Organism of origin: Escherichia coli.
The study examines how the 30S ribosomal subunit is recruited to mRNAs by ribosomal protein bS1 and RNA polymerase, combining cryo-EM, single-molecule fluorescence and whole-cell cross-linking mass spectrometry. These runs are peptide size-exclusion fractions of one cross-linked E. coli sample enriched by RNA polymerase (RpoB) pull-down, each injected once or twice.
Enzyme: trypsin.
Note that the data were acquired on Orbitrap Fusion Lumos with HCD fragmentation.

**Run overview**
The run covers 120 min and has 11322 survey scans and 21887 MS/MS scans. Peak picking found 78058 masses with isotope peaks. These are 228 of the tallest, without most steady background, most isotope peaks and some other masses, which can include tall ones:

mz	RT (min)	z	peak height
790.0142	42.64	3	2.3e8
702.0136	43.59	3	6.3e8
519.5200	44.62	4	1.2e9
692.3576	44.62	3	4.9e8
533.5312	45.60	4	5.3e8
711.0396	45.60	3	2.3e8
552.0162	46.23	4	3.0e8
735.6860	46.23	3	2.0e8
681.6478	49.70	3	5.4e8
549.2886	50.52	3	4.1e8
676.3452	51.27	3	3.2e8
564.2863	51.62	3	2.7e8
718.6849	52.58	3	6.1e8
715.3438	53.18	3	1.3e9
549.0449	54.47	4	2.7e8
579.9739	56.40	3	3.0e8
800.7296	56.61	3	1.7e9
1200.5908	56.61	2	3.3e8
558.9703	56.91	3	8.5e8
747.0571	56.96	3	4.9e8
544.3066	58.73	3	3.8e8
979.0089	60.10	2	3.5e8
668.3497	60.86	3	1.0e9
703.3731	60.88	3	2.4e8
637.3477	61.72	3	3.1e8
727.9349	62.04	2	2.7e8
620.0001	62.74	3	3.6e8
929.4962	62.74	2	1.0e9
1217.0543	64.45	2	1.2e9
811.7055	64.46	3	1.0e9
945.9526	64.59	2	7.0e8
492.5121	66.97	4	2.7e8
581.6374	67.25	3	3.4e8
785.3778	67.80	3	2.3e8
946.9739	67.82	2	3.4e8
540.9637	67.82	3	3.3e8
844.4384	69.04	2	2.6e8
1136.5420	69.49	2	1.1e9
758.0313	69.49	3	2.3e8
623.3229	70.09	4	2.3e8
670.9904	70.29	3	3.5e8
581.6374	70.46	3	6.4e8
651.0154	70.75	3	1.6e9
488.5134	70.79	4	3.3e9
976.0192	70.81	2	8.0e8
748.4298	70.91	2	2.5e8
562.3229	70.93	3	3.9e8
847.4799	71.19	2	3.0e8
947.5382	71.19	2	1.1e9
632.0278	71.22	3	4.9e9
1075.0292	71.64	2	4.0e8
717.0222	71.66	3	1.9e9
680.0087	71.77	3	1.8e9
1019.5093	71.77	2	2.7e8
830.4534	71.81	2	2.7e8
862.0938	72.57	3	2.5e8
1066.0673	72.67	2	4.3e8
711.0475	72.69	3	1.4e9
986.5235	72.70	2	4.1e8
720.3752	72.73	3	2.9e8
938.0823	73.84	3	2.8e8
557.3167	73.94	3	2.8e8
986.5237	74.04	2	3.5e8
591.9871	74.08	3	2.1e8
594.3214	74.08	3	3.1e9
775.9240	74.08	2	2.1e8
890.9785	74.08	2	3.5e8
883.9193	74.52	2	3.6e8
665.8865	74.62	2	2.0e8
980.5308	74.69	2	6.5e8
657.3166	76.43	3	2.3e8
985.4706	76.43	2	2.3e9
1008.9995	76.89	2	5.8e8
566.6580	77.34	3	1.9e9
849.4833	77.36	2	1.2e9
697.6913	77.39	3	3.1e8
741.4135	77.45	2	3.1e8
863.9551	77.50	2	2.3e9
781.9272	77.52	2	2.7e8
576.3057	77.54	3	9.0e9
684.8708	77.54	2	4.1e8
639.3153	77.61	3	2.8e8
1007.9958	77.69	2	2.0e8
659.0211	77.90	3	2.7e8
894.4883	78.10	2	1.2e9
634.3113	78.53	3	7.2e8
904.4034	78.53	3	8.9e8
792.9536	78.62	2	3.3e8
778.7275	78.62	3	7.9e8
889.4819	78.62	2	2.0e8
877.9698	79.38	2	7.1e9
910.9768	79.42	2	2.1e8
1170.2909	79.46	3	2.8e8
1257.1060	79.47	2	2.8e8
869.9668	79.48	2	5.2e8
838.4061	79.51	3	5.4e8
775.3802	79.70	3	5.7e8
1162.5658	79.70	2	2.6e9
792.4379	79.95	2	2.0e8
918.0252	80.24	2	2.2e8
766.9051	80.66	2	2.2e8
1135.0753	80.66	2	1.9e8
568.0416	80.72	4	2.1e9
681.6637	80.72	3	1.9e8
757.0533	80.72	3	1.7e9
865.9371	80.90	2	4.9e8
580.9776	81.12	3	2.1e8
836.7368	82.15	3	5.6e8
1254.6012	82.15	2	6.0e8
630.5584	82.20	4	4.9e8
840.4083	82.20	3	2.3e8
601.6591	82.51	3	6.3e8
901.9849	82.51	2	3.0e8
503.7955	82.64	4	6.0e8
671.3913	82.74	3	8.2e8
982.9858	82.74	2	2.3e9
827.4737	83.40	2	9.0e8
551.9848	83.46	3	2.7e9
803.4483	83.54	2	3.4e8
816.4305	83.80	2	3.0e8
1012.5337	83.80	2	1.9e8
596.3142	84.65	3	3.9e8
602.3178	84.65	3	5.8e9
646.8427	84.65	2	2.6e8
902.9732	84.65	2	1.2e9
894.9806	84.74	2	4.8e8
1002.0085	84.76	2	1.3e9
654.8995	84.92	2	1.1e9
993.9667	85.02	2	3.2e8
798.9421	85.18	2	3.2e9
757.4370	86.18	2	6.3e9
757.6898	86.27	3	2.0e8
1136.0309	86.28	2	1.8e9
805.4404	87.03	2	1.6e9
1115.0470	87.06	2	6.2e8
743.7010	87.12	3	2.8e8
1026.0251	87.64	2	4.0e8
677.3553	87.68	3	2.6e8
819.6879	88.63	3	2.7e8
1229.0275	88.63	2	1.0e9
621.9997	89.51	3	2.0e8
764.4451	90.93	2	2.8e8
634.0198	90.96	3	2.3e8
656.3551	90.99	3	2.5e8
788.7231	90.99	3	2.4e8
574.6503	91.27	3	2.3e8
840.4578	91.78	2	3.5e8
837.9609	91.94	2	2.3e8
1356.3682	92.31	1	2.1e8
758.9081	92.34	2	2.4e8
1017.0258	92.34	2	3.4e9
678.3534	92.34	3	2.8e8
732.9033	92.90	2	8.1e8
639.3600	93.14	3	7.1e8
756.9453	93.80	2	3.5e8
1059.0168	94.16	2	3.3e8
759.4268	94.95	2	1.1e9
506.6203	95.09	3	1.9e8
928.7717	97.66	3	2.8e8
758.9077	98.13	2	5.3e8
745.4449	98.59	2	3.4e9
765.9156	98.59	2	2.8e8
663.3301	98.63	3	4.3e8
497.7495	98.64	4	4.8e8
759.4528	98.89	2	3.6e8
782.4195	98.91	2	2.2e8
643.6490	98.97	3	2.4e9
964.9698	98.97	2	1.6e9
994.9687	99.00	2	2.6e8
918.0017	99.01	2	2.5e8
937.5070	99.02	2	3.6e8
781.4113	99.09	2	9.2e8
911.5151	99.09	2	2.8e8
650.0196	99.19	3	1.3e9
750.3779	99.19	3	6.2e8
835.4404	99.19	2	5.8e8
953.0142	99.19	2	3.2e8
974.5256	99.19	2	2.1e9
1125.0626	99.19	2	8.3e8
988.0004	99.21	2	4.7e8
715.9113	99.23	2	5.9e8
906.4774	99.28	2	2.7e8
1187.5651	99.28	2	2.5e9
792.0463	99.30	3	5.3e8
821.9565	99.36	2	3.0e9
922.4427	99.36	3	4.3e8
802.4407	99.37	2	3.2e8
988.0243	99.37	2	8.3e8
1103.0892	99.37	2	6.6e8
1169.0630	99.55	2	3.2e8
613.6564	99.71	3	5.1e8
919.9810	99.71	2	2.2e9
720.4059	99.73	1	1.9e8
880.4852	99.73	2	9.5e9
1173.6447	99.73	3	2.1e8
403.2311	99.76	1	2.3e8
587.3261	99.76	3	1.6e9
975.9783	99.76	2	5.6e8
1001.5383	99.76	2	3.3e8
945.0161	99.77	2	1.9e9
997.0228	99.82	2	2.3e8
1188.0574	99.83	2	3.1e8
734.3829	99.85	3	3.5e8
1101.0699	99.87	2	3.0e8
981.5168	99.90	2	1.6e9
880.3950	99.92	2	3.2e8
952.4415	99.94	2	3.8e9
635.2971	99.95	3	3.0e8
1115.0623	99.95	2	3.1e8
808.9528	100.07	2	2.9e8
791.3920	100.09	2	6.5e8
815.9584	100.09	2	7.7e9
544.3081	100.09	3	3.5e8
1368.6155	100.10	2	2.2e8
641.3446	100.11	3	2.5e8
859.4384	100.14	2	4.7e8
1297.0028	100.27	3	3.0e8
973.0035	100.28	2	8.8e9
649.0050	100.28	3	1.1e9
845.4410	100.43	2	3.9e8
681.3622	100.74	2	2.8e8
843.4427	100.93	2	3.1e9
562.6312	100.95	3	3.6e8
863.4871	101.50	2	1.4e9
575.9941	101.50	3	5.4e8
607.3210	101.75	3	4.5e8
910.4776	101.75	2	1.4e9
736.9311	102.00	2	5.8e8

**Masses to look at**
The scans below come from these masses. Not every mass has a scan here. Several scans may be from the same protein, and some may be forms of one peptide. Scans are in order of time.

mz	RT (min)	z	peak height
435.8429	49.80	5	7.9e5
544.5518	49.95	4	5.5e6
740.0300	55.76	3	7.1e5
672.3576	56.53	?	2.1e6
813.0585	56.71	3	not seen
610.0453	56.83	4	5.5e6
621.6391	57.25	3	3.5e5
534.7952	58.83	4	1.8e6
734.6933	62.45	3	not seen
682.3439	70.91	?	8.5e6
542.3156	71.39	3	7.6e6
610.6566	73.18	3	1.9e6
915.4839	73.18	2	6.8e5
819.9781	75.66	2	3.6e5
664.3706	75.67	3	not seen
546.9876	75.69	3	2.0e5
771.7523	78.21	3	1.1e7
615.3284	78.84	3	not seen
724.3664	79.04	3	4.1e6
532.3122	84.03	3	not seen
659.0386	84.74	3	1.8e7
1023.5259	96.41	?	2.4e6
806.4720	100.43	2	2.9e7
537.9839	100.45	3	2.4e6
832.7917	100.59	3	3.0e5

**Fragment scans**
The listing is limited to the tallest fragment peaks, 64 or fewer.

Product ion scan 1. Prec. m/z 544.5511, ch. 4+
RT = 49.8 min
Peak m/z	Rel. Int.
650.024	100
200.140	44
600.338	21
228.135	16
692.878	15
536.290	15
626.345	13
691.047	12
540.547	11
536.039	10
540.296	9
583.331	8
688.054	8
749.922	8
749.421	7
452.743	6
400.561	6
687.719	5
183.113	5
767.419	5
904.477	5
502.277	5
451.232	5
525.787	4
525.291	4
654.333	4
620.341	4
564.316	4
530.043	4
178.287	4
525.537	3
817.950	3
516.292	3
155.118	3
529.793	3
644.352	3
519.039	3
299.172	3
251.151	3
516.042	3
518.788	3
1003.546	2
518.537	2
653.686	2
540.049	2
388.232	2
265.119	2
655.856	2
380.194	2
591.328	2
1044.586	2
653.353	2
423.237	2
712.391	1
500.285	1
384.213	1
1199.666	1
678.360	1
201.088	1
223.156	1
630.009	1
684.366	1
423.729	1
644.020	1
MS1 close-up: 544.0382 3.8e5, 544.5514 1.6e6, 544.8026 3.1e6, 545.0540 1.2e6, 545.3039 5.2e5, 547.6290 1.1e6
Proposed sequence: NLAELHIGQPVVHLEHGVGR
Match confidence: 0.99
Labelled peaks: 200.140 a2, 201.088 internal AE, 223.156 internal LH-CO, 228.135 b2, 251.151 internal LH, 299.172 b3, 380.194 internal ELH, 384.213 y7^2, 388.232 y4, 400.561 y11^3, 451.232 internal AELH, 452.743 y8^2, 502.277 y9^2, 516.042 y19^4, 516.292 y19^4 isotope, 525.291 y5, 540.049 p-H2O^4, 540.296 p-NH3^4, 540.547 p-NH3^4 isotope, 583.331 y16^3, 591.328 y11-H2O^2, 600.338 y11^2, 626.345 y17^3, 650.024 y18^3, 654.333 y6, 655.856 y12-NH3^2, 678.360 b6, 684.366 y13-NH3^2, 687.719 y19^3, 688.054 y19^3 isotope, 692.878 y13^2, 749.421 y14^2, 749.922 y14^2 isotope, 767.419 y7, 817.950 y15^2, 904.477 y8, 1003.546 y9, 1199.666 y11

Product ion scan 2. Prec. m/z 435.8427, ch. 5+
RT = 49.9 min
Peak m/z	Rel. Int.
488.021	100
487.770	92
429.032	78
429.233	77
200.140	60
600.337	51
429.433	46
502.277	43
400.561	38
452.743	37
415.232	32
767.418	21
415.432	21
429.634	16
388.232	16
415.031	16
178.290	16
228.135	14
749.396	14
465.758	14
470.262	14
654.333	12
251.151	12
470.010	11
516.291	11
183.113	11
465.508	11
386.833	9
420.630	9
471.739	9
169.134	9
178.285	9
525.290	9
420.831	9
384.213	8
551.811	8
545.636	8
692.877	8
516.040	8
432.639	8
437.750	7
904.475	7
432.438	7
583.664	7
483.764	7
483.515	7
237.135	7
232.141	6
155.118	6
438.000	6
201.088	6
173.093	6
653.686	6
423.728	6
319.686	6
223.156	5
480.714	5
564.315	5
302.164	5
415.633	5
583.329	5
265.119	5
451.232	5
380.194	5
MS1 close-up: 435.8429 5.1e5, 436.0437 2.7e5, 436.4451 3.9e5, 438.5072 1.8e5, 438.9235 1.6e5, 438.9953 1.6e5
Same neutral mass as scan 1, at another charge and at about the same time. Shared peaks include scan 1's y7^2, y8, y8^2, y9^2, y11^2, y11^3, y13^2 and y16^3.
Proposed sequence: NLAELHIGQPVVHLEHGVGR
Match confidence: 0.99
Labelled peaks: 200.140 a2, 228.135 b2, 232.141 y2, 302.164 y8^3, 380.194 internal ELH, 384.213 y7^2, 388.232 y4, 400.561 y11^3, 432.438 p-NH3^5, 432.639 p-NH3^5 isotope, 451.232 internal AELH, 452.743 y8^2, 470.262 b13^3, 502.277 y9^2, 525.290 y5, 545.636 y15^3, 551.811 y10^2, 583.329 y16^3, 583.664 y16^3 isotope, 600.337 y11^2, 654.333 y6, 692.877 y13^2, 767.418 y7, 904.475 y8

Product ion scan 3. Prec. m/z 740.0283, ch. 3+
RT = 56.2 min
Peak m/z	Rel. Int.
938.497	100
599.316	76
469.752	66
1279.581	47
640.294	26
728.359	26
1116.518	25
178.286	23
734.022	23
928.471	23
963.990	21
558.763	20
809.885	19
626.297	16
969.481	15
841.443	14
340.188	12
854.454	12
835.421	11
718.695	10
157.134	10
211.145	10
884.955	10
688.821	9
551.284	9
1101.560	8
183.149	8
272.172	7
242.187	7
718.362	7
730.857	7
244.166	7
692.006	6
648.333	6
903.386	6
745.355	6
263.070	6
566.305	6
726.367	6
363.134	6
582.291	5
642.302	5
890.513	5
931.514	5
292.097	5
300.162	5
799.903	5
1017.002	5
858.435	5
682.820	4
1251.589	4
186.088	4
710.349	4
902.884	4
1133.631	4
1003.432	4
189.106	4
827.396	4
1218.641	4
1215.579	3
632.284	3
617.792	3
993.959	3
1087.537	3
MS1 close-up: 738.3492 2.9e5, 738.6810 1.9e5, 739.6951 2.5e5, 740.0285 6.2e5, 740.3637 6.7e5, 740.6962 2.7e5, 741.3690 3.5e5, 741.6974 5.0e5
Proposed sequence: GSM(ox)ASVAFHLNTQLNNGESPK
Match confidence: 0.98
Labelled peaks: 244.166 y2, 292.097 b3, 363.134 b4, 692.006 y19^3, 718.695 p-CH4SO^3, 726.367 y13^2, 728.359 b14-H2O^2, 734.022 p-H2O^3, 745.355 y7, 799.903 y14^2, 835.421 y15^2, 858.435 y8, 884.955 y16^2, 928.471 y17^2, 963.990 y18^2, 1087.537 y10
Likely co-fragmented peptide: GQYGHVVIDM(ox)YPLEPGSNPK/3 at m/z 739.69, with 186.088 b2, 599.316 y6, 642.302 b6, 841.443 y8, 854.454 b8, 938.497 y9, 969.481 b9, 1101.560 y10, 1116.518 b10, 1279.581 b11

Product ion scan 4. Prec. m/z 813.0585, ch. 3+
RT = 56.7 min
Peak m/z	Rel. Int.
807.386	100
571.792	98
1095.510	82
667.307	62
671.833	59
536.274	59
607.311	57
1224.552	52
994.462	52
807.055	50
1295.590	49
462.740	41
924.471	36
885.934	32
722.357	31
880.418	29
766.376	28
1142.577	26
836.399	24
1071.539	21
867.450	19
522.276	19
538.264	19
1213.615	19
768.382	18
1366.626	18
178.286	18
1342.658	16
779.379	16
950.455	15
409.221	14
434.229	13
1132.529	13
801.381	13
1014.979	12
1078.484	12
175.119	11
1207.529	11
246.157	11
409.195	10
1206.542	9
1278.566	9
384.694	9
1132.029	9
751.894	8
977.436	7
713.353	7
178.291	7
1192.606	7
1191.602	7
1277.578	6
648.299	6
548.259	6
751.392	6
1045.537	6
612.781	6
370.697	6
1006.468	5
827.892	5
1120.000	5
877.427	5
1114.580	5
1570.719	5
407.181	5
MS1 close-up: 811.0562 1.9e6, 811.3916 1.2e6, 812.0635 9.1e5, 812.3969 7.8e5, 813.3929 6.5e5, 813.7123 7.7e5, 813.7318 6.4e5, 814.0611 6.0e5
Proposed sequence: DHRPYVVGFAAETNNVEEYAR
Match confidence: 0.98
Labelled peaks: 175.119 y1, 246.157 y2, 384.694 b6^2, 409.195 b3, 409.221 y3, 434.229 b7^2, 462.740 b8^2, 536.274 b9^2, 538.264 y4, 548.259 y9^2, 571.792 b10^2, 607.311 b11^2, 612.781 y10^2, 648.299 y11^2, 667.307 y5, 671.833 b12^2, 713.353 b13-H2O^2, 722.357 b13^2, 766.376 y6, 768.382 b6, 779.379 b14^2, 807.055 p-H2O^3, 807.386 p-NH3^3, 827.892 b15-NH3^2, 836.399 b15^2, 867.450 b7, 877.427 b16-NH3^2, 880.418 y7, 885.934 b16^2, 924.471 b8, 950.455 b17^2, 977.436 y8-NH3, 994.462 y8, 1006.468 b18-NH3^2, 1014.979 b18^2, 1071.539 b9, 1078.484 y9-NH3, 1095.510 y9, 1114.580 a10, 1132.029 b20^2, 1132.529 b20^2 isotope, 1142.577 b10, 1206.542 y10-H2O, 1207.529 y10-NH3, 1213.615 b11, 1224.552 y10, 1277.578 y11-H2O, 1278.566 y11-NH3, 1295.590 y11, 1342.658 b12, 1366.626 y12, 1570.719 y14

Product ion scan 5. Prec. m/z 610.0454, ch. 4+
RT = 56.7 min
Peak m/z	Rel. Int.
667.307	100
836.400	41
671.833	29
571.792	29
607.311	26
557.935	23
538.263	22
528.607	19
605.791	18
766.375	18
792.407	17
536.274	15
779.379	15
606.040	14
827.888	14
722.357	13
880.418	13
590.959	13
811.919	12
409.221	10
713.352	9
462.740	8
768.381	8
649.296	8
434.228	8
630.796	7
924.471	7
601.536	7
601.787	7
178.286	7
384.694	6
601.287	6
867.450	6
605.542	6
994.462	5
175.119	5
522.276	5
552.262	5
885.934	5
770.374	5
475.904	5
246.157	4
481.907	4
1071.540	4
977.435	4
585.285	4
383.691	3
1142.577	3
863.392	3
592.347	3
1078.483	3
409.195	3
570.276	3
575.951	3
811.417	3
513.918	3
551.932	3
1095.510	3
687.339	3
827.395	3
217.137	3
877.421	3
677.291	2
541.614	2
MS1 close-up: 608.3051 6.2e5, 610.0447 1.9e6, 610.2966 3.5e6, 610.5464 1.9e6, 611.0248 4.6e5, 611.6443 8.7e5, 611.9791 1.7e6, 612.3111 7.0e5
Same neutral mass as scan 4, at another charge and at about the same time. Shared peaks include that scan's y2, y3, y4, y5, y6, y7, y8 and y9.
Proposed sequence: DHRPYVVGFAAETNNVEEYAR
Match confidence: 0.99
Labelled peaks: 175.119 y1, 246.157 y2, 383.691 y6^2, 384.694 b6^2, 409.195 b3, 409.221 y3, 434.228 b7^2, 462.740 b8^2, 481.907 b13^3, 536.274 b9^2, 538.263 y4, 557.935 b15^3, 571.792 b10^2, 590.959 b16^3, 605.542 p-H2O^4, 605.791 p-NH3^4, 606.040 p-NH3^4 isotope, 607.311 b11^2, 649.296 y5-H2O, 667.307 y5, 671.833 b12^2, 713.352 b13-H2O^2, 722.357 b13^2, 766.375 y6, 768.381 b6, 770.374 b14-H2O^2, 779.379 b14^2, 827.395 b15-H2O^2, 827.888 b15-NH3^2, 836.400 b15^2, 863.392 y7-NH3, 867.450 b7, 877.421 b16-NH3^2, 880.418 y7, 885.934 b16^2, 924.471 b8, 977.435 y8-NH3, 994.462 y8, 1071.540 b9, 1078.483 y9-NH3, 1095.510 y9, 1142.577 b10

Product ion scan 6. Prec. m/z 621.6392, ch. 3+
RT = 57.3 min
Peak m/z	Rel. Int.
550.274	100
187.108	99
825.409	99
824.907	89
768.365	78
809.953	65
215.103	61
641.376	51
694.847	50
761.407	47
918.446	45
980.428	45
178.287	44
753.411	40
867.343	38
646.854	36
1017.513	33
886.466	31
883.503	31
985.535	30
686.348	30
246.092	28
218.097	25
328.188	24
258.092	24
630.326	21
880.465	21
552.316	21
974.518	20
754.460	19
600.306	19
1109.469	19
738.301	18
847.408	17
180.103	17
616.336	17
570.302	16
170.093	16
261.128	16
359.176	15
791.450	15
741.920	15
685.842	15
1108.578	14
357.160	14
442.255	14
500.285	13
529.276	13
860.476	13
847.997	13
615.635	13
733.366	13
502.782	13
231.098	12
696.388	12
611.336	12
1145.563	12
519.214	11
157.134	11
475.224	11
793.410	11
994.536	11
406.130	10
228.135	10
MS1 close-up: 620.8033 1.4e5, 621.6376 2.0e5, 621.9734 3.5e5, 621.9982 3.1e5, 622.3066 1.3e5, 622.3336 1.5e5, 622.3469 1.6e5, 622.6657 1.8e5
Proposed sequence: DVLM(ox)EEIVANYHANTK
Match confidence: 0.99
Labelled peaks: 187.108 a2, 215.103 b2, 328.188 b3, 406.130 internal M(ox)EE, 475.224 b4, 519.214 internal LM(ox)EE, 550.274 y14^3, 570.302 y5, 600.306 p-CH4SO^3, 615.635 p-H2O^3, 630.326 y11^2, 685.842 y12-H2O^2, 694.847 y12^2, 733.366 y6, 768.365 y13^2, 824.907 y14^2, 825.409 y14^2 isotope, 847.408 y7, 918.446 y8, 1017.513 y9

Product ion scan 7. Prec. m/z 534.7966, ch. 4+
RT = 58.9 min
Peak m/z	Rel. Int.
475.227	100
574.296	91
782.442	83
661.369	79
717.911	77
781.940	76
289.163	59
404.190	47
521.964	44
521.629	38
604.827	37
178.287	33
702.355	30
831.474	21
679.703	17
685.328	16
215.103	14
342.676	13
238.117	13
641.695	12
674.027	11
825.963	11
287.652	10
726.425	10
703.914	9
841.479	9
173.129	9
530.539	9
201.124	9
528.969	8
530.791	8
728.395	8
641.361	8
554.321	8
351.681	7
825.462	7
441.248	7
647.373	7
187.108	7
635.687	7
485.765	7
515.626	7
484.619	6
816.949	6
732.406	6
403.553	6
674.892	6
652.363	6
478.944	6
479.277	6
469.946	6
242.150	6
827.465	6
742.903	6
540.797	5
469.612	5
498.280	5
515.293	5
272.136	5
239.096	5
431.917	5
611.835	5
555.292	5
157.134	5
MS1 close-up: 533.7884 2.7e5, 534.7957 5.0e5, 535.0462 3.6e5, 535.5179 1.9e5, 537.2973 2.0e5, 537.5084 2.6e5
Proposed sequence: VDSGKPLVFHQLIQVADNR
Match confidence: 0.99
Labelled peaks: 187.108 a2, 215.103 b2, 238.117 y4^2, 242.150 internal QL, 272.136 y2-NH3, 287.652 y5^2, 289.163 y2, 342.676 y6-H2O^2, 351.681 y6^2, 403.553 b11^3, 404.190 y3, 441.248 b12^3, 475.227 y4, 478.944 b13^3, 479.277 b13^3 isotope, 521.629 b14^3, 521.964 b14^3 isotope, 530.539 p-NH3^4, 530.791 p-NH3^4 isotope, 540.797 b10^2, 574.296 y5, 604.827 b11^2, 641.361 y17^3, 641.695 y17^3 isotope, 652.363 b12-H2O^2, 661.369 b12^2, 679.703 y18^3, 685.328 y6-NH3, 702.355 y6, 717.911 b13^2, 781.940 b14^2, 782.442 b14^2 isotope, 816.949 y14-NH3^2, 825.462 y14^2, 825.963 y14^2 isotope, 831.474 b15^2

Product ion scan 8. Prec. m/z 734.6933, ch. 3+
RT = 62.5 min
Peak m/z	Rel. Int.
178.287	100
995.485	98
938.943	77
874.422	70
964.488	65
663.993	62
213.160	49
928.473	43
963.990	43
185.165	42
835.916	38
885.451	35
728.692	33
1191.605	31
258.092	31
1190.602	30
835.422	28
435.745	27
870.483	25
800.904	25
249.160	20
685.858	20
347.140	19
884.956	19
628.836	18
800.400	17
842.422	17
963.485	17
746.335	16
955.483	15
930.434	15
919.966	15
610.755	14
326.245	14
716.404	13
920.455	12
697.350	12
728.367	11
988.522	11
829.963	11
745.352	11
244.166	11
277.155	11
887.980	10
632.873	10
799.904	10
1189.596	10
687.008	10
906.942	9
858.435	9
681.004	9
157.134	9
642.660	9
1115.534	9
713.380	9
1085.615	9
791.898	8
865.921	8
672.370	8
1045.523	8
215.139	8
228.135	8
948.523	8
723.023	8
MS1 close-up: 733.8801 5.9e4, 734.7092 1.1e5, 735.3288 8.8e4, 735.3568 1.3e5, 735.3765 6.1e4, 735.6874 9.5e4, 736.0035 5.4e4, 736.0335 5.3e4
Compared with scan 3, this peptide measures about 16.00 Da lighter. The peaks in common include scan 3's y2, y7, y8, y14^2, y15^2, y16^2, y17^2 and y18^2.
Proposed sequence: GSMASVAFHLNTQLNNGESPK
Match confidence: 0.90
Labelled peaks: 244.166 y2, 258.092 b3-H2O, 347.140 b4, 728.692 p-H2O^3, 745.352 y7, 799.904 y14^2, 800.400 y14^2 isotope, 800.904 y14^2 2nd isotope, 835.422 y15^2, 835.916 y15^2 isotope, 858.435 y8, 884.956 y16^2, 885.451 y16^2 isotope, 919.966 y17-NH3^2, 928.473 y17^2, 955.483 y18-NH3^2, 963.990 y18^2, 964.488 y18^2 isotope, 1115.534 b11

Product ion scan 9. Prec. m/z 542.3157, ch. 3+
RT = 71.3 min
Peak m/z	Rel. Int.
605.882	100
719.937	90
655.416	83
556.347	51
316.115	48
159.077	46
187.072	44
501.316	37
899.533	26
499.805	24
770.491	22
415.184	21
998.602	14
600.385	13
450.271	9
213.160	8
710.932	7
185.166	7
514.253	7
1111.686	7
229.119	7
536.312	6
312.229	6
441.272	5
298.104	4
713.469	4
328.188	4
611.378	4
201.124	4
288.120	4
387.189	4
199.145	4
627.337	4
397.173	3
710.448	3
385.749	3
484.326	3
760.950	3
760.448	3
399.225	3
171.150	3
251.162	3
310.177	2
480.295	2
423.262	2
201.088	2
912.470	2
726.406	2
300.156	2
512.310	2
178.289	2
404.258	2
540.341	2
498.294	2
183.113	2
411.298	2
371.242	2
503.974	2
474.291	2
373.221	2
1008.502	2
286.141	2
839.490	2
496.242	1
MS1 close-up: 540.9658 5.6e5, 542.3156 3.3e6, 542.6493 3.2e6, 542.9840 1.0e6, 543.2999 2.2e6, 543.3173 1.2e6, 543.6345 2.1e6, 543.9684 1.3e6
Proposed sequence: DAEVVLVEGLVPTRK
Match confidence: 0.99
Labelled peaks: 159.077 a2, 171.150 internal VV-CO, 185.166 internal VL-CO, 187.072 b2, 199.145 internal VV, 201.088 internal AE, 201.124 internal EV-CO, 213.160 internal VL, 229.119 internal EV, 251.162 y4^2, 286.141 internal VEG, 288.120 a3, 298.104 b3-H2O, 300.156 internal AEV, 310.177 internal EVV-H2O, 312.229 internal VVL, 316.115 b3, 328.188 internal EVV, 385.749 y7^2, 387.189 a4, 397.173 b4-H2O, 399.225 internal AEVV, 411.298 internal VVLV, 415.184 b4, 441.272 internal EVVL, 450.271 y8^2, 480.295 y13^3, 496.242 b5-H2O, 499.805 y9^2, 501.316 y4, 503.974 y14^3, 514.253 b5, 536.312 p-H2O^3, 556.347 y10^2, 600.385 y5, 605.882 y11^2, 627.337 b6, 655.416 y12^2, 710.932 y13-H2O^2, 713.469 y6, 719.937 y13^2, 726.406 b7, 770.491 y7, 899.533 y8, 912.470 b9, 998.602 y9, 1111.686 y10

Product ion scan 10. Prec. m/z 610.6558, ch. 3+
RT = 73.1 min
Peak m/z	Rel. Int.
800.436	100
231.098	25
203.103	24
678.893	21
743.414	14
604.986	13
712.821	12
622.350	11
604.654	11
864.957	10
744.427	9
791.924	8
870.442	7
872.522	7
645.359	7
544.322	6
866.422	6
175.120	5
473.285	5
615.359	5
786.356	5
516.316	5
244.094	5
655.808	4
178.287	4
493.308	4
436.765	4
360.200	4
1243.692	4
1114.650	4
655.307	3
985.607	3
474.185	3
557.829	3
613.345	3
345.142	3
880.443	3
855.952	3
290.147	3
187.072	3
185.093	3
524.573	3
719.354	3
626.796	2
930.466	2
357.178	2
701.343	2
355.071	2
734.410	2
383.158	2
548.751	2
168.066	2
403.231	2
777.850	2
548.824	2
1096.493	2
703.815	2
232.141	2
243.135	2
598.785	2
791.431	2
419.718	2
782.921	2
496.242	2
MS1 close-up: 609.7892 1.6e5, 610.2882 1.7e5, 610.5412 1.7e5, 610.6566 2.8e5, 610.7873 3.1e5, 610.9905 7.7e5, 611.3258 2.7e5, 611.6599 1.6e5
Proposed sequence: TENELEEIKVELIDR
Match confidence: 0.99
Labelled peaks: 175.120 y1, 203.103 a2, 231.098 b2, 243.135 internal EL, 244.094 internal EN, 290.147 y2, 345.142 b3, 357.178 internal NEL, 403.231 y3, 436.765 y7^2, 474.185 b4, 493.308 y8^2, 516.316 y4, 548.824 y9-H2O^2, 557.829 y9^2, 604.654 p-H2O^3, 604.986 p-NH3^3, 613.345 y10-H2O^2, 622.350 y10^2, 645.359 y5, 678.893 y11^2, 734.410 y12-H2O^2, 743.414 y12^2, 744.427 y6, 791.431 y13-H2O^2, 791.924 y13-NH3^2, 800.436 y13^2, 855.952 y14-H2O^2, 864.957 y14^2, 872.522 y7, 985.607 y8, 1114.650 y9, 1243.692 y10

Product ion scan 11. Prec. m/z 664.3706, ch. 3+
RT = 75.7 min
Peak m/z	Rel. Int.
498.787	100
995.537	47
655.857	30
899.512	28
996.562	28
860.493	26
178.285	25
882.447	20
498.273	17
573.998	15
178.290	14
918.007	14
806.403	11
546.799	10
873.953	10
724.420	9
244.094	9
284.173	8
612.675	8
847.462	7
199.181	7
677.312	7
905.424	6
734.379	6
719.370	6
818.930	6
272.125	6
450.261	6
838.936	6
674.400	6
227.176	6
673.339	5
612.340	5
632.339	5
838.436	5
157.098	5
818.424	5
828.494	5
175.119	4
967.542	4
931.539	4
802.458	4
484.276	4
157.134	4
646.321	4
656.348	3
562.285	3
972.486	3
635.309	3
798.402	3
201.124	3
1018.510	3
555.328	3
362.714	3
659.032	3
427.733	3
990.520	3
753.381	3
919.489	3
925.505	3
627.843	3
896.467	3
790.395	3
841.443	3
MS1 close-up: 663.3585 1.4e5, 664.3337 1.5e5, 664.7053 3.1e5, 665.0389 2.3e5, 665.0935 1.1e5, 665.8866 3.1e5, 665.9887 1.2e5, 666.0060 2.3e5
Proposed sequence: GVDPM(ox)RPLLPPQSLWLR
Match confidence: 0.99
Labelled peaks: 157.098 b2, 175.119 y1, 199.181 internal LL-CO, 201.124 internal SL, 227.176 internal LL, 272.125 b3, 450.261 y7^2, 498.273 b9^2, 498.787 y8^2, 546.799 b10^2, 555.328 y9^2, 573.998 y14^3, 612.340 y15^3, 612.675 y15^3 isotope, 674.400 y5, 724.420 internal PM(ox)RPLL, 802.458 y6, 828.494 y14-CH4SO^2, 860.493 y14^2, 882.447 b8, 899.512 y7, 918.007 y15^2, 931.539 b9-CH4SO, 967.542 y16^2, 995.537 b9, 996.562 y8

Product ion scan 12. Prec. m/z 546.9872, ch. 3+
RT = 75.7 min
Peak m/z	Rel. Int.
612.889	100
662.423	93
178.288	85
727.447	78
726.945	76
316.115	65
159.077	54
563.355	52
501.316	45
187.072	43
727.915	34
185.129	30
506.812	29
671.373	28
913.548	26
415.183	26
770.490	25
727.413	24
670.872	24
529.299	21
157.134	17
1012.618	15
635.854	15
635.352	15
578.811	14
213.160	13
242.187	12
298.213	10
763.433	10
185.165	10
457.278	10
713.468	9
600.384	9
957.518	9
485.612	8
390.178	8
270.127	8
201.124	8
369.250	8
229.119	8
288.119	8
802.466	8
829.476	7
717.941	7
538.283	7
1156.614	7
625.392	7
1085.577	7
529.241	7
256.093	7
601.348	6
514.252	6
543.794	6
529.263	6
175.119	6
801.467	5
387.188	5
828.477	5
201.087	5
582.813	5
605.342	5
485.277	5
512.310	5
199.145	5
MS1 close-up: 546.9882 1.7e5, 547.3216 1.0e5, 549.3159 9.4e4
Compared with scan 9, this peptide measures about 14.01 Da heavier. Recurring here: scan 9's b2, b3, b4, b5, y4, y5, y6 and y7. Shifted by that mass, divided by the ion's charge: scan 9's y8 to 913.548, y8^2 to 457.278, y9 to 1012.618, y9^2 to 506.812, y10^2 to 563.355.
Proposed sequence: DAEVVLVE(me)GLVPTRK
Match confidence: 0.90
Labelled peaks: 159.077 a2, 185.165 internal VL-CO, 187.072 b2, 199.145 internal VV, 201.087 internal AE, 201.124 internal EV-CO, 213.160 internal VL, 229.119 internal EV, 288.119 a3, 316.115 b3, 387.188 a4, 415.183 b4, 457.278 y8^2, 501.316 y4, 506.812 y9^2, 514.252 b5, 563.355 y10^2, 600.384 y5, 612.889 y11^2, 662.423 y12^2, 713.468 y6, 717.941 y13-H2O^2, 726.945 y13^2, 727.447 y13^2 isotope, 770.490 y7, 913.548 y8, 1012.618 y9

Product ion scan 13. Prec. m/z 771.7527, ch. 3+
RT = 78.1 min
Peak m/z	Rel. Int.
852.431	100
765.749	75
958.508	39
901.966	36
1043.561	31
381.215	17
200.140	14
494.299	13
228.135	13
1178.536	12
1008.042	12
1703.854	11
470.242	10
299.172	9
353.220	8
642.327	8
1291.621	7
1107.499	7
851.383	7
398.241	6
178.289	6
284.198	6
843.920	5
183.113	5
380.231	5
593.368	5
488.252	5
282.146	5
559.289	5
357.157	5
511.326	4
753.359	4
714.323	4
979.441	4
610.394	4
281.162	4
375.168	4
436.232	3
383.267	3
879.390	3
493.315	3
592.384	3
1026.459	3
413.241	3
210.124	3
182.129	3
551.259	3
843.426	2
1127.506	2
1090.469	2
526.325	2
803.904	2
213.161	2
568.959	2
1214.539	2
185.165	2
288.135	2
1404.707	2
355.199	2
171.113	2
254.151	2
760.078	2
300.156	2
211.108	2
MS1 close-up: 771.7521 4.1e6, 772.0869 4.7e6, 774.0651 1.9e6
Proposed sequence: QVAVLVPTTLLAQQHYDNFR
Match confidence: 0.99
Labelled peaks: 171.113 internal VA, 185.165 internal VL-CO, 200.140 a2, 210.124 b2-H2O, 211.108 b2-NH3, 213.161 internal VL, 228.135 b2, 281.162 b3-H2O, 282.146 b3-NH3, 284.198 internal AVL, 299.172 b3, 300.156 internal PTT, 380.231 b4-H2O, 381.215 b4-NH3, 383.267 internal VAVL, 398.241 b4, 413.241 internal PTTL, 436.232 y3, 493.315 b5-H2O, 494.299 b5-NH3, 511.326 b5, 526.325 internal PTTLL, 551.259 y4, 592.384 b6-H2O, 593.368 b6-NH3, 610.394 b6, 714.323 y5, 765.749 p-H2O^3, 803.904 y13^2, 843.426 y14-H2O^2, 843.920 y14-NH3^2, 851.383 y6, 852.431 y14^2, 901.966 y15^2, 958.508 y16^2, 979.441 y7, 1008.042 y17^2, 1043.561 y18^2, 1090.469 y8-NH3, 1107.499 y8, 1178.536 y9, 1291.621 y10, 1404.707 y11, 1703.854 y14

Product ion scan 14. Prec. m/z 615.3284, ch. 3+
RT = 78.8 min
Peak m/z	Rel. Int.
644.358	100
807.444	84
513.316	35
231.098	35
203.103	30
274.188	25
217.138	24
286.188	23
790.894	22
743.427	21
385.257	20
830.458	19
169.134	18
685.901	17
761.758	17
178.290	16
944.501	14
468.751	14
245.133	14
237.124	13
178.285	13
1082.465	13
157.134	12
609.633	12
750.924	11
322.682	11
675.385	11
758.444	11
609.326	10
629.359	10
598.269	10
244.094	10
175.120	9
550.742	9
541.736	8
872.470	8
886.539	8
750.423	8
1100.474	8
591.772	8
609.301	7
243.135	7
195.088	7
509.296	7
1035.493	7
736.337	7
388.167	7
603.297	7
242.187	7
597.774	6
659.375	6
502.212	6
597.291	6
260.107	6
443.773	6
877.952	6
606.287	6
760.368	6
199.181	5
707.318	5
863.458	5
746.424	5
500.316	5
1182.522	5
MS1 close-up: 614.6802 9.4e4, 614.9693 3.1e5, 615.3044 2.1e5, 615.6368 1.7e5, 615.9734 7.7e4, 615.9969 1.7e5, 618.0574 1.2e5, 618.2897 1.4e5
Against scan 10, the neutral mass is about 14.02 Da heavier. The peaks in common include that scan's b2 and y1. Shifted by that mass, divided by the ion's charge: scan 10's y5 to 659.375, y6 to 758.444, y7 to 886.539, y7^2 to 443.773, y8^2 to 500.316.
Proposed sequence: TENELEEIKVE(me)LIDR
Match confidence: 0.60
Other possibilities: TENELEEIKVELID(me)R, probability 0.25
Labelled peaks under the best match: 175.120 y1, 203.103 a2, 231.098 b2, 443.773 y7^2, 500.316 y8^2, 609.326 p-H2O^3, 629.359 y10^2, 659.375 y5, 685.901 y11^2, 750.423 y12^2, 750.924 y12^2 isotope, 758.444 y6, 807.444 y13^2, 863.458 y14-NH3^2, 886.539 y7

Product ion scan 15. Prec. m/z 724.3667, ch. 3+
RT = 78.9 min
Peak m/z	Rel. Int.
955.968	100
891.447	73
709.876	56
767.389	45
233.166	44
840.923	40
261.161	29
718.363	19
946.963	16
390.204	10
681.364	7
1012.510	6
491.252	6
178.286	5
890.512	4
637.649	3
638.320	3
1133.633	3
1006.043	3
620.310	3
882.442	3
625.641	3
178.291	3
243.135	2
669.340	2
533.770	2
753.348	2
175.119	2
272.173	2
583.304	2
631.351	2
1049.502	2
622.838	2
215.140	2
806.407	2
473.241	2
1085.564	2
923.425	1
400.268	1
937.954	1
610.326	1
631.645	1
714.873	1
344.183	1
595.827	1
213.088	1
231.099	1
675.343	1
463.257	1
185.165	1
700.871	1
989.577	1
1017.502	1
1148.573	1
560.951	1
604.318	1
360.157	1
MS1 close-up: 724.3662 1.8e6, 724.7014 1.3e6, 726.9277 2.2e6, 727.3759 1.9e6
Proposed sequence: FLETFDGPVVFSVESEGRR
Match confidence: 0.99
Labelled peaks: 175.119 y1, 213.088 internal ET-H2O, 215.140 internal LE-CO, 231.099 internal ET, 233.166 a2, 243.135 internal LE, 261.161 b2, 344.183 internal LET, 390.204 b3, 463.257 a4, 473.241 b4-H2O, 491.252 b4, 533.770 y9^2, 583.304 y10^2, 604.318 y5, 610.326 a5, 620.310 b5-H2O, 637.649 y17^3, 638.320 b5, 675.343 y18^3, 681.364 y12^2, 700.871 y13-H2O^2, 709.876 y13^2, 718.363 p-H2O^3, 753.348 b6, 767.389 y14^2, 840.923 y15^2, 882.442 y16-H2O^2, 891.447 y16^2, 946.963 y17-H2O^2, 955.968 y17^2, 1012.510 y18^2, 1049.502 y9-NH3, 1148.573 y10-NH3

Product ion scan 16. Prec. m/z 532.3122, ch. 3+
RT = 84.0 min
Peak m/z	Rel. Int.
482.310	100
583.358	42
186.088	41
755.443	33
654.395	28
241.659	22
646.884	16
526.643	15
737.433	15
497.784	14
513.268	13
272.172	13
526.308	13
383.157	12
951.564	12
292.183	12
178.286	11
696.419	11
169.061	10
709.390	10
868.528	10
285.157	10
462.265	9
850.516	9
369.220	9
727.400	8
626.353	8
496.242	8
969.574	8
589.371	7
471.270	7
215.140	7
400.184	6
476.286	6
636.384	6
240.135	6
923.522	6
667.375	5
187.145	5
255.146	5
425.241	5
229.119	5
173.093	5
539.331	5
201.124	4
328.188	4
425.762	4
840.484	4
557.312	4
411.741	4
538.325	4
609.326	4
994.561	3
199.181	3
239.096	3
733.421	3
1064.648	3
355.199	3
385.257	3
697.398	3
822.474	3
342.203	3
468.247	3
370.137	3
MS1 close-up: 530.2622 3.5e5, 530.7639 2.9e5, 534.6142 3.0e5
Proposed sequence: ANVDILTLTATPIPR
Match confidence: 0.99
Labelled peaks: 169.061 b2-NH3, 173.093 internal TA, 186.088 b2, 187.145 internal LT-CO, 201.124 internal DI-CO, 215.140 internal LT, 229.119 internal DI, 241.659 y4^2, 255.146 y2-NH3, 272.172 y2, 285.157 b3, 292.183 y5^2, 328.188 internal VDI, 342.203 internal DIL, 369.220 y7-H2O^2, 383.157 b4-NH3, 385.257 y3, 400.184 b4, 425.762 y8-H2O^2, 476.286 y9-H2O^2, 482.310 y4, 496.242 b5-NH3, 513.268 b5, 526.308 p-H2O^3, 526.643 p-H2O^3 isotope, 583.358 y5, 589.371 y11-H2O^2, 609.326 b6-NH3, 626.353 b6, 636.384 y6-H2O, 646.884 y12-H2O^2, 654.395 y6, 696.419 y13-H2O^2, 709.390 b7-H2O, 727.400 b7, 737.433 y7-H2O, 755.443 y7, 822.474 b8-H2O, 840.484 b8, 850.516 y8-H2O, 868.528 y8, 923.522 b9-H2O, 951.564 y9-H2O, 969.574 y9, 994.561 b10-H2O, 1064.648 y10-H2O

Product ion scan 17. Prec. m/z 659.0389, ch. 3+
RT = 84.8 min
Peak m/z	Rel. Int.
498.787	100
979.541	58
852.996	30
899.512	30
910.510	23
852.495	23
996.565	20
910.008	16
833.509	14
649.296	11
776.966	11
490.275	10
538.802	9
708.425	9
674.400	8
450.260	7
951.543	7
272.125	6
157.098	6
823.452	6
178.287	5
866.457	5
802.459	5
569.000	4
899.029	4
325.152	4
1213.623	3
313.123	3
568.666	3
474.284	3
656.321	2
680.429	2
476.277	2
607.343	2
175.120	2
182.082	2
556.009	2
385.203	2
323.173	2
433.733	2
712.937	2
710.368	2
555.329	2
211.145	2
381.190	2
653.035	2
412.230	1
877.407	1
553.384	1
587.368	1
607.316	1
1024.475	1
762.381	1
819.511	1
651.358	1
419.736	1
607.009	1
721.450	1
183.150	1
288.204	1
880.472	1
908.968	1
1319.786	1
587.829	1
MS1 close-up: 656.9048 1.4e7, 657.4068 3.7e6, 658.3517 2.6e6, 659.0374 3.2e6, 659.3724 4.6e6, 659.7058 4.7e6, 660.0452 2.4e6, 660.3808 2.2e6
Against scan 11, this peptide measures about 16.00 Da lighter. The peaks in common include scan 11's y1, y5, y6, y7, y7^2, y8, y8^2 and y9^2. Moved by the same mass, divided by the ion's charge: scan 11's b8 to 866.457, b9 to 979.541, b9^2 to 490.275, b10^2 to 538.802, y14^2 to 852.495.
Proposed sequence: GVDPMRPLLPPQSLWLR
Match confidence: 0.99
Labelled peaks: 157.098 b2, 175.120 y1, 183.150 internal PL-CO, 211.145 internal PL, 272.125 b3, 288.204 y2, 323.173 internal PPQ, 385.203 internal PMR, 433.733 b8^2, 450.260 y7^2, 474.284 y3, 490.275 b9^2, 498.787 y8^2, 538.802 b10^2, 555.329 y9^2, 568.666 y14^3, 569.000 y14^3 isotope, 587.368 y4, 607.009 y15^3, 607.343 y15^3 isotope, 651.358 b12^2, 653.035 p-H2O^3, 656.321 b6, 674.400 y5, 708.425 internal PMRPLL, 802.459 y6, 852.495 y14^2, 852.996 y14^2 isotope, 866.457 b8, 899.512 y7, 910.008 y15^2, 910.510 y15^2 isotope, 951.543 a9, 979.541 b9, 996.565 y8, 1319.786 y11

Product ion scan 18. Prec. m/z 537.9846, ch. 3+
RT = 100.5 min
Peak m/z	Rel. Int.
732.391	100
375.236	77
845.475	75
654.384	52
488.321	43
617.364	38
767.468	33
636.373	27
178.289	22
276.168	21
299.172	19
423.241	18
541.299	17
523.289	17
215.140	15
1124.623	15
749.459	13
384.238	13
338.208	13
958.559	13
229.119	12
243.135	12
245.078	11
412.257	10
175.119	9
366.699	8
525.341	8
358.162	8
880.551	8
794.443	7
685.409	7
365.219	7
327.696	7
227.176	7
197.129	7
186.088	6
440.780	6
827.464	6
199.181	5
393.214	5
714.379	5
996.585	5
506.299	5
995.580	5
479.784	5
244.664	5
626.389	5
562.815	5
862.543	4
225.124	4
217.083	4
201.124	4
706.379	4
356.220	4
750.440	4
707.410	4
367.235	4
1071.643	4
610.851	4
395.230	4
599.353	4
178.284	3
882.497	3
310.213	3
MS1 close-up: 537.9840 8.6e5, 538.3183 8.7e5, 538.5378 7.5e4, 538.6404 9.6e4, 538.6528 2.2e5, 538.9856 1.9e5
Proposed sequence: ELLGQLLLDEIVTR
Match confidence: 0.99
Labelled peaks: 175.119 y1, 186.088 internal GQ, 199.181 internal LL-CO, 201.124 internal VT, 215.140 a2, 217.083 internal DE-CO, 225.124 b2-H2O, 227.176 internal LL, 229.119 internal LD, 243.135 b2, 244.664 y4^2, 245.078 internal DE, 276.168 y2, 299.172 internal LGQ, 338.208 b3-H2O, 356.220 b3, 358.162 internal LDE, 366.699 y6^2, 375.236 y3, 395.230 b4-H2O, 412.257 internal LLGQ, 423.241 y7^2, 479.784 y8^2, 488.321 y4, 523.289 b5-H2O, 541.299 b5, 599.353 y5-H2O, 617.364 y5, 626.389 a6, 636.373 b6-H2O, 654.384 b6, 685.409 y12^2, 714.379 y6-H2O, 732.391 y6, 749.459 b7-H2O, 750.440 b7-NH3, 767.468 b7, 827.464 y7-H2O, 845.475 y7, 862.543 b8-H2O, 880.551 b8, 958.559 y8, 995.580 b9, 996.585 b9 isotope, 1071.643 y9, 1124.623 b10

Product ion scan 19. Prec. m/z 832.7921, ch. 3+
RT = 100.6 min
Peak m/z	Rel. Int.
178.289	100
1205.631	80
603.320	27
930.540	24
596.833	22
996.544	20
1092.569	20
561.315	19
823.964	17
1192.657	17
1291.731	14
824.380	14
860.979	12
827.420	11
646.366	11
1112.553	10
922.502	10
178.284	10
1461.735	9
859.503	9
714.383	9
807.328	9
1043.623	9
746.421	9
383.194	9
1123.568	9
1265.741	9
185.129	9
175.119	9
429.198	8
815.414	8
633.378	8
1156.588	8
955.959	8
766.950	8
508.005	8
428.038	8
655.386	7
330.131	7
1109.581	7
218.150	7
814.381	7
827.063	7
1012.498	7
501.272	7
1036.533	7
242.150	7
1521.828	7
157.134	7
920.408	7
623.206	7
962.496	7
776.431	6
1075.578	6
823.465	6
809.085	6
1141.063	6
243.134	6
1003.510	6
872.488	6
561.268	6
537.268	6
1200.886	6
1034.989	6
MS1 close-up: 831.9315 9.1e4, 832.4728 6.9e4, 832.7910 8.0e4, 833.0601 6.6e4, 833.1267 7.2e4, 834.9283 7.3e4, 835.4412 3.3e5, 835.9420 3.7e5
Proposed sequence: LQESSPLPVLGAVPWSFDLIATR
Match confidence: 0.60
Labelled peaks: 175.119 y1, 242.150 b2, 603.320 y10^2, 922.502 y8, 1192.657 b12, 1205.631 y10, 1291.731 b13

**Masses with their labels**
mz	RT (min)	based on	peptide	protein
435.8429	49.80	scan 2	NLAELHIGQPVVHLEHGVGR	mfd
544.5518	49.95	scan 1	NLAELHIGQPVVHLEHGVGR	mfd
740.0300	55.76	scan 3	GSM(ox)ASVAFHLNTQLNNGESPK	hldD
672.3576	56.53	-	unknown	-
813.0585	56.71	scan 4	DHRPYVVGFAAETNNVEEYAR	coaBC
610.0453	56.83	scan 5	DHRPYVVGFAAETNNVEEYAR	coaBC
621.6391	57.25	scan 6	DVLM(ox)EEIVANYHANTK	pta
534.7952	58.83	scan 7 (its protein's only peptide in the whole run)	VDSGKPLVFHQLIQVADNR	entF (rests on one peptide)
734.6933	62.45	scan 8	GSMASVAFHLNTQLNNGESPK	hldD
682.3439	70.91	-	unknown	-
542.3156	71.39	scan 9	DAEVVLVEGLVPTRK	pta
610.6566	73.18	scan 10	TENELEEIKVELIDR	mfd
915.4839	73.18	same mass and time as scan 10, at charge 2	TENELEEIKVELIDR	mfd
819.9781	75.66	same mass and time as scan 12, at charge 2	DAEVVLVE(me)GLVPTRK	pta
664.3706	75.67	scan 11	GVDPM(ox)RPLLPPQSLWLR	mfd
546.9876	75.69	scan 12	DAEVVLVE(me)GLVPTRK	pta
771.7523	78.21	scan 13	QVAVLVPTTLLAQQHYDNFR	mfd
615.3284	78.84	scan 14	TENELEEIKVE(me)LIDR (site uncertain)	mfd
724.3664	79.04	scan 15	FLETFDGPVVFSVESEGRR	mfd
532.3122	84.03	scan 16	ANVDILTLTATPIPR	mfd
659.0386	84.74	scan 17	GVDPMRPLLPPQSLWLR	mfd
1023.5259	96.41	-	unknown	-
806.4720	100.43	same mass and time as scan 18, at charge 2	ELLGQLLLDEIVTR	coaBC
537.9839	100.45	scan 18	ELLGQLLLDEIVTR	coaBC
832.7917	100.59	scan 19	LQESSPLPVLGAVPWSFDLIATR (uncertain)	pta, if the peptide is right

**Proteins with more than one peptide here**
- Scans 1, 2, 10, 11, 13, 14, 15, 16 and 17: 6 peptides of Transcription-repair-coupling factor (mfd, P30958). These scans cover residues 307-323, 377-395, 473-492, 651-670, 747-761 and 1035-1049 of its 1148 residues.
- Scans 4, 5 and 18: 2 peptides of Coenzyme A biosynthesis bifunctional protein CoaBC (coaBC, P0ABQ0). These scans cover residues 319-339 and 386-399 of its 406 residues.
- Scans 6, 9 and 12: 2 peptides of Phosphate acetyltransferase (pta, P0A9M8). These scans cover residues 85-115 of its 714 residues. Scan 19 may belong here too.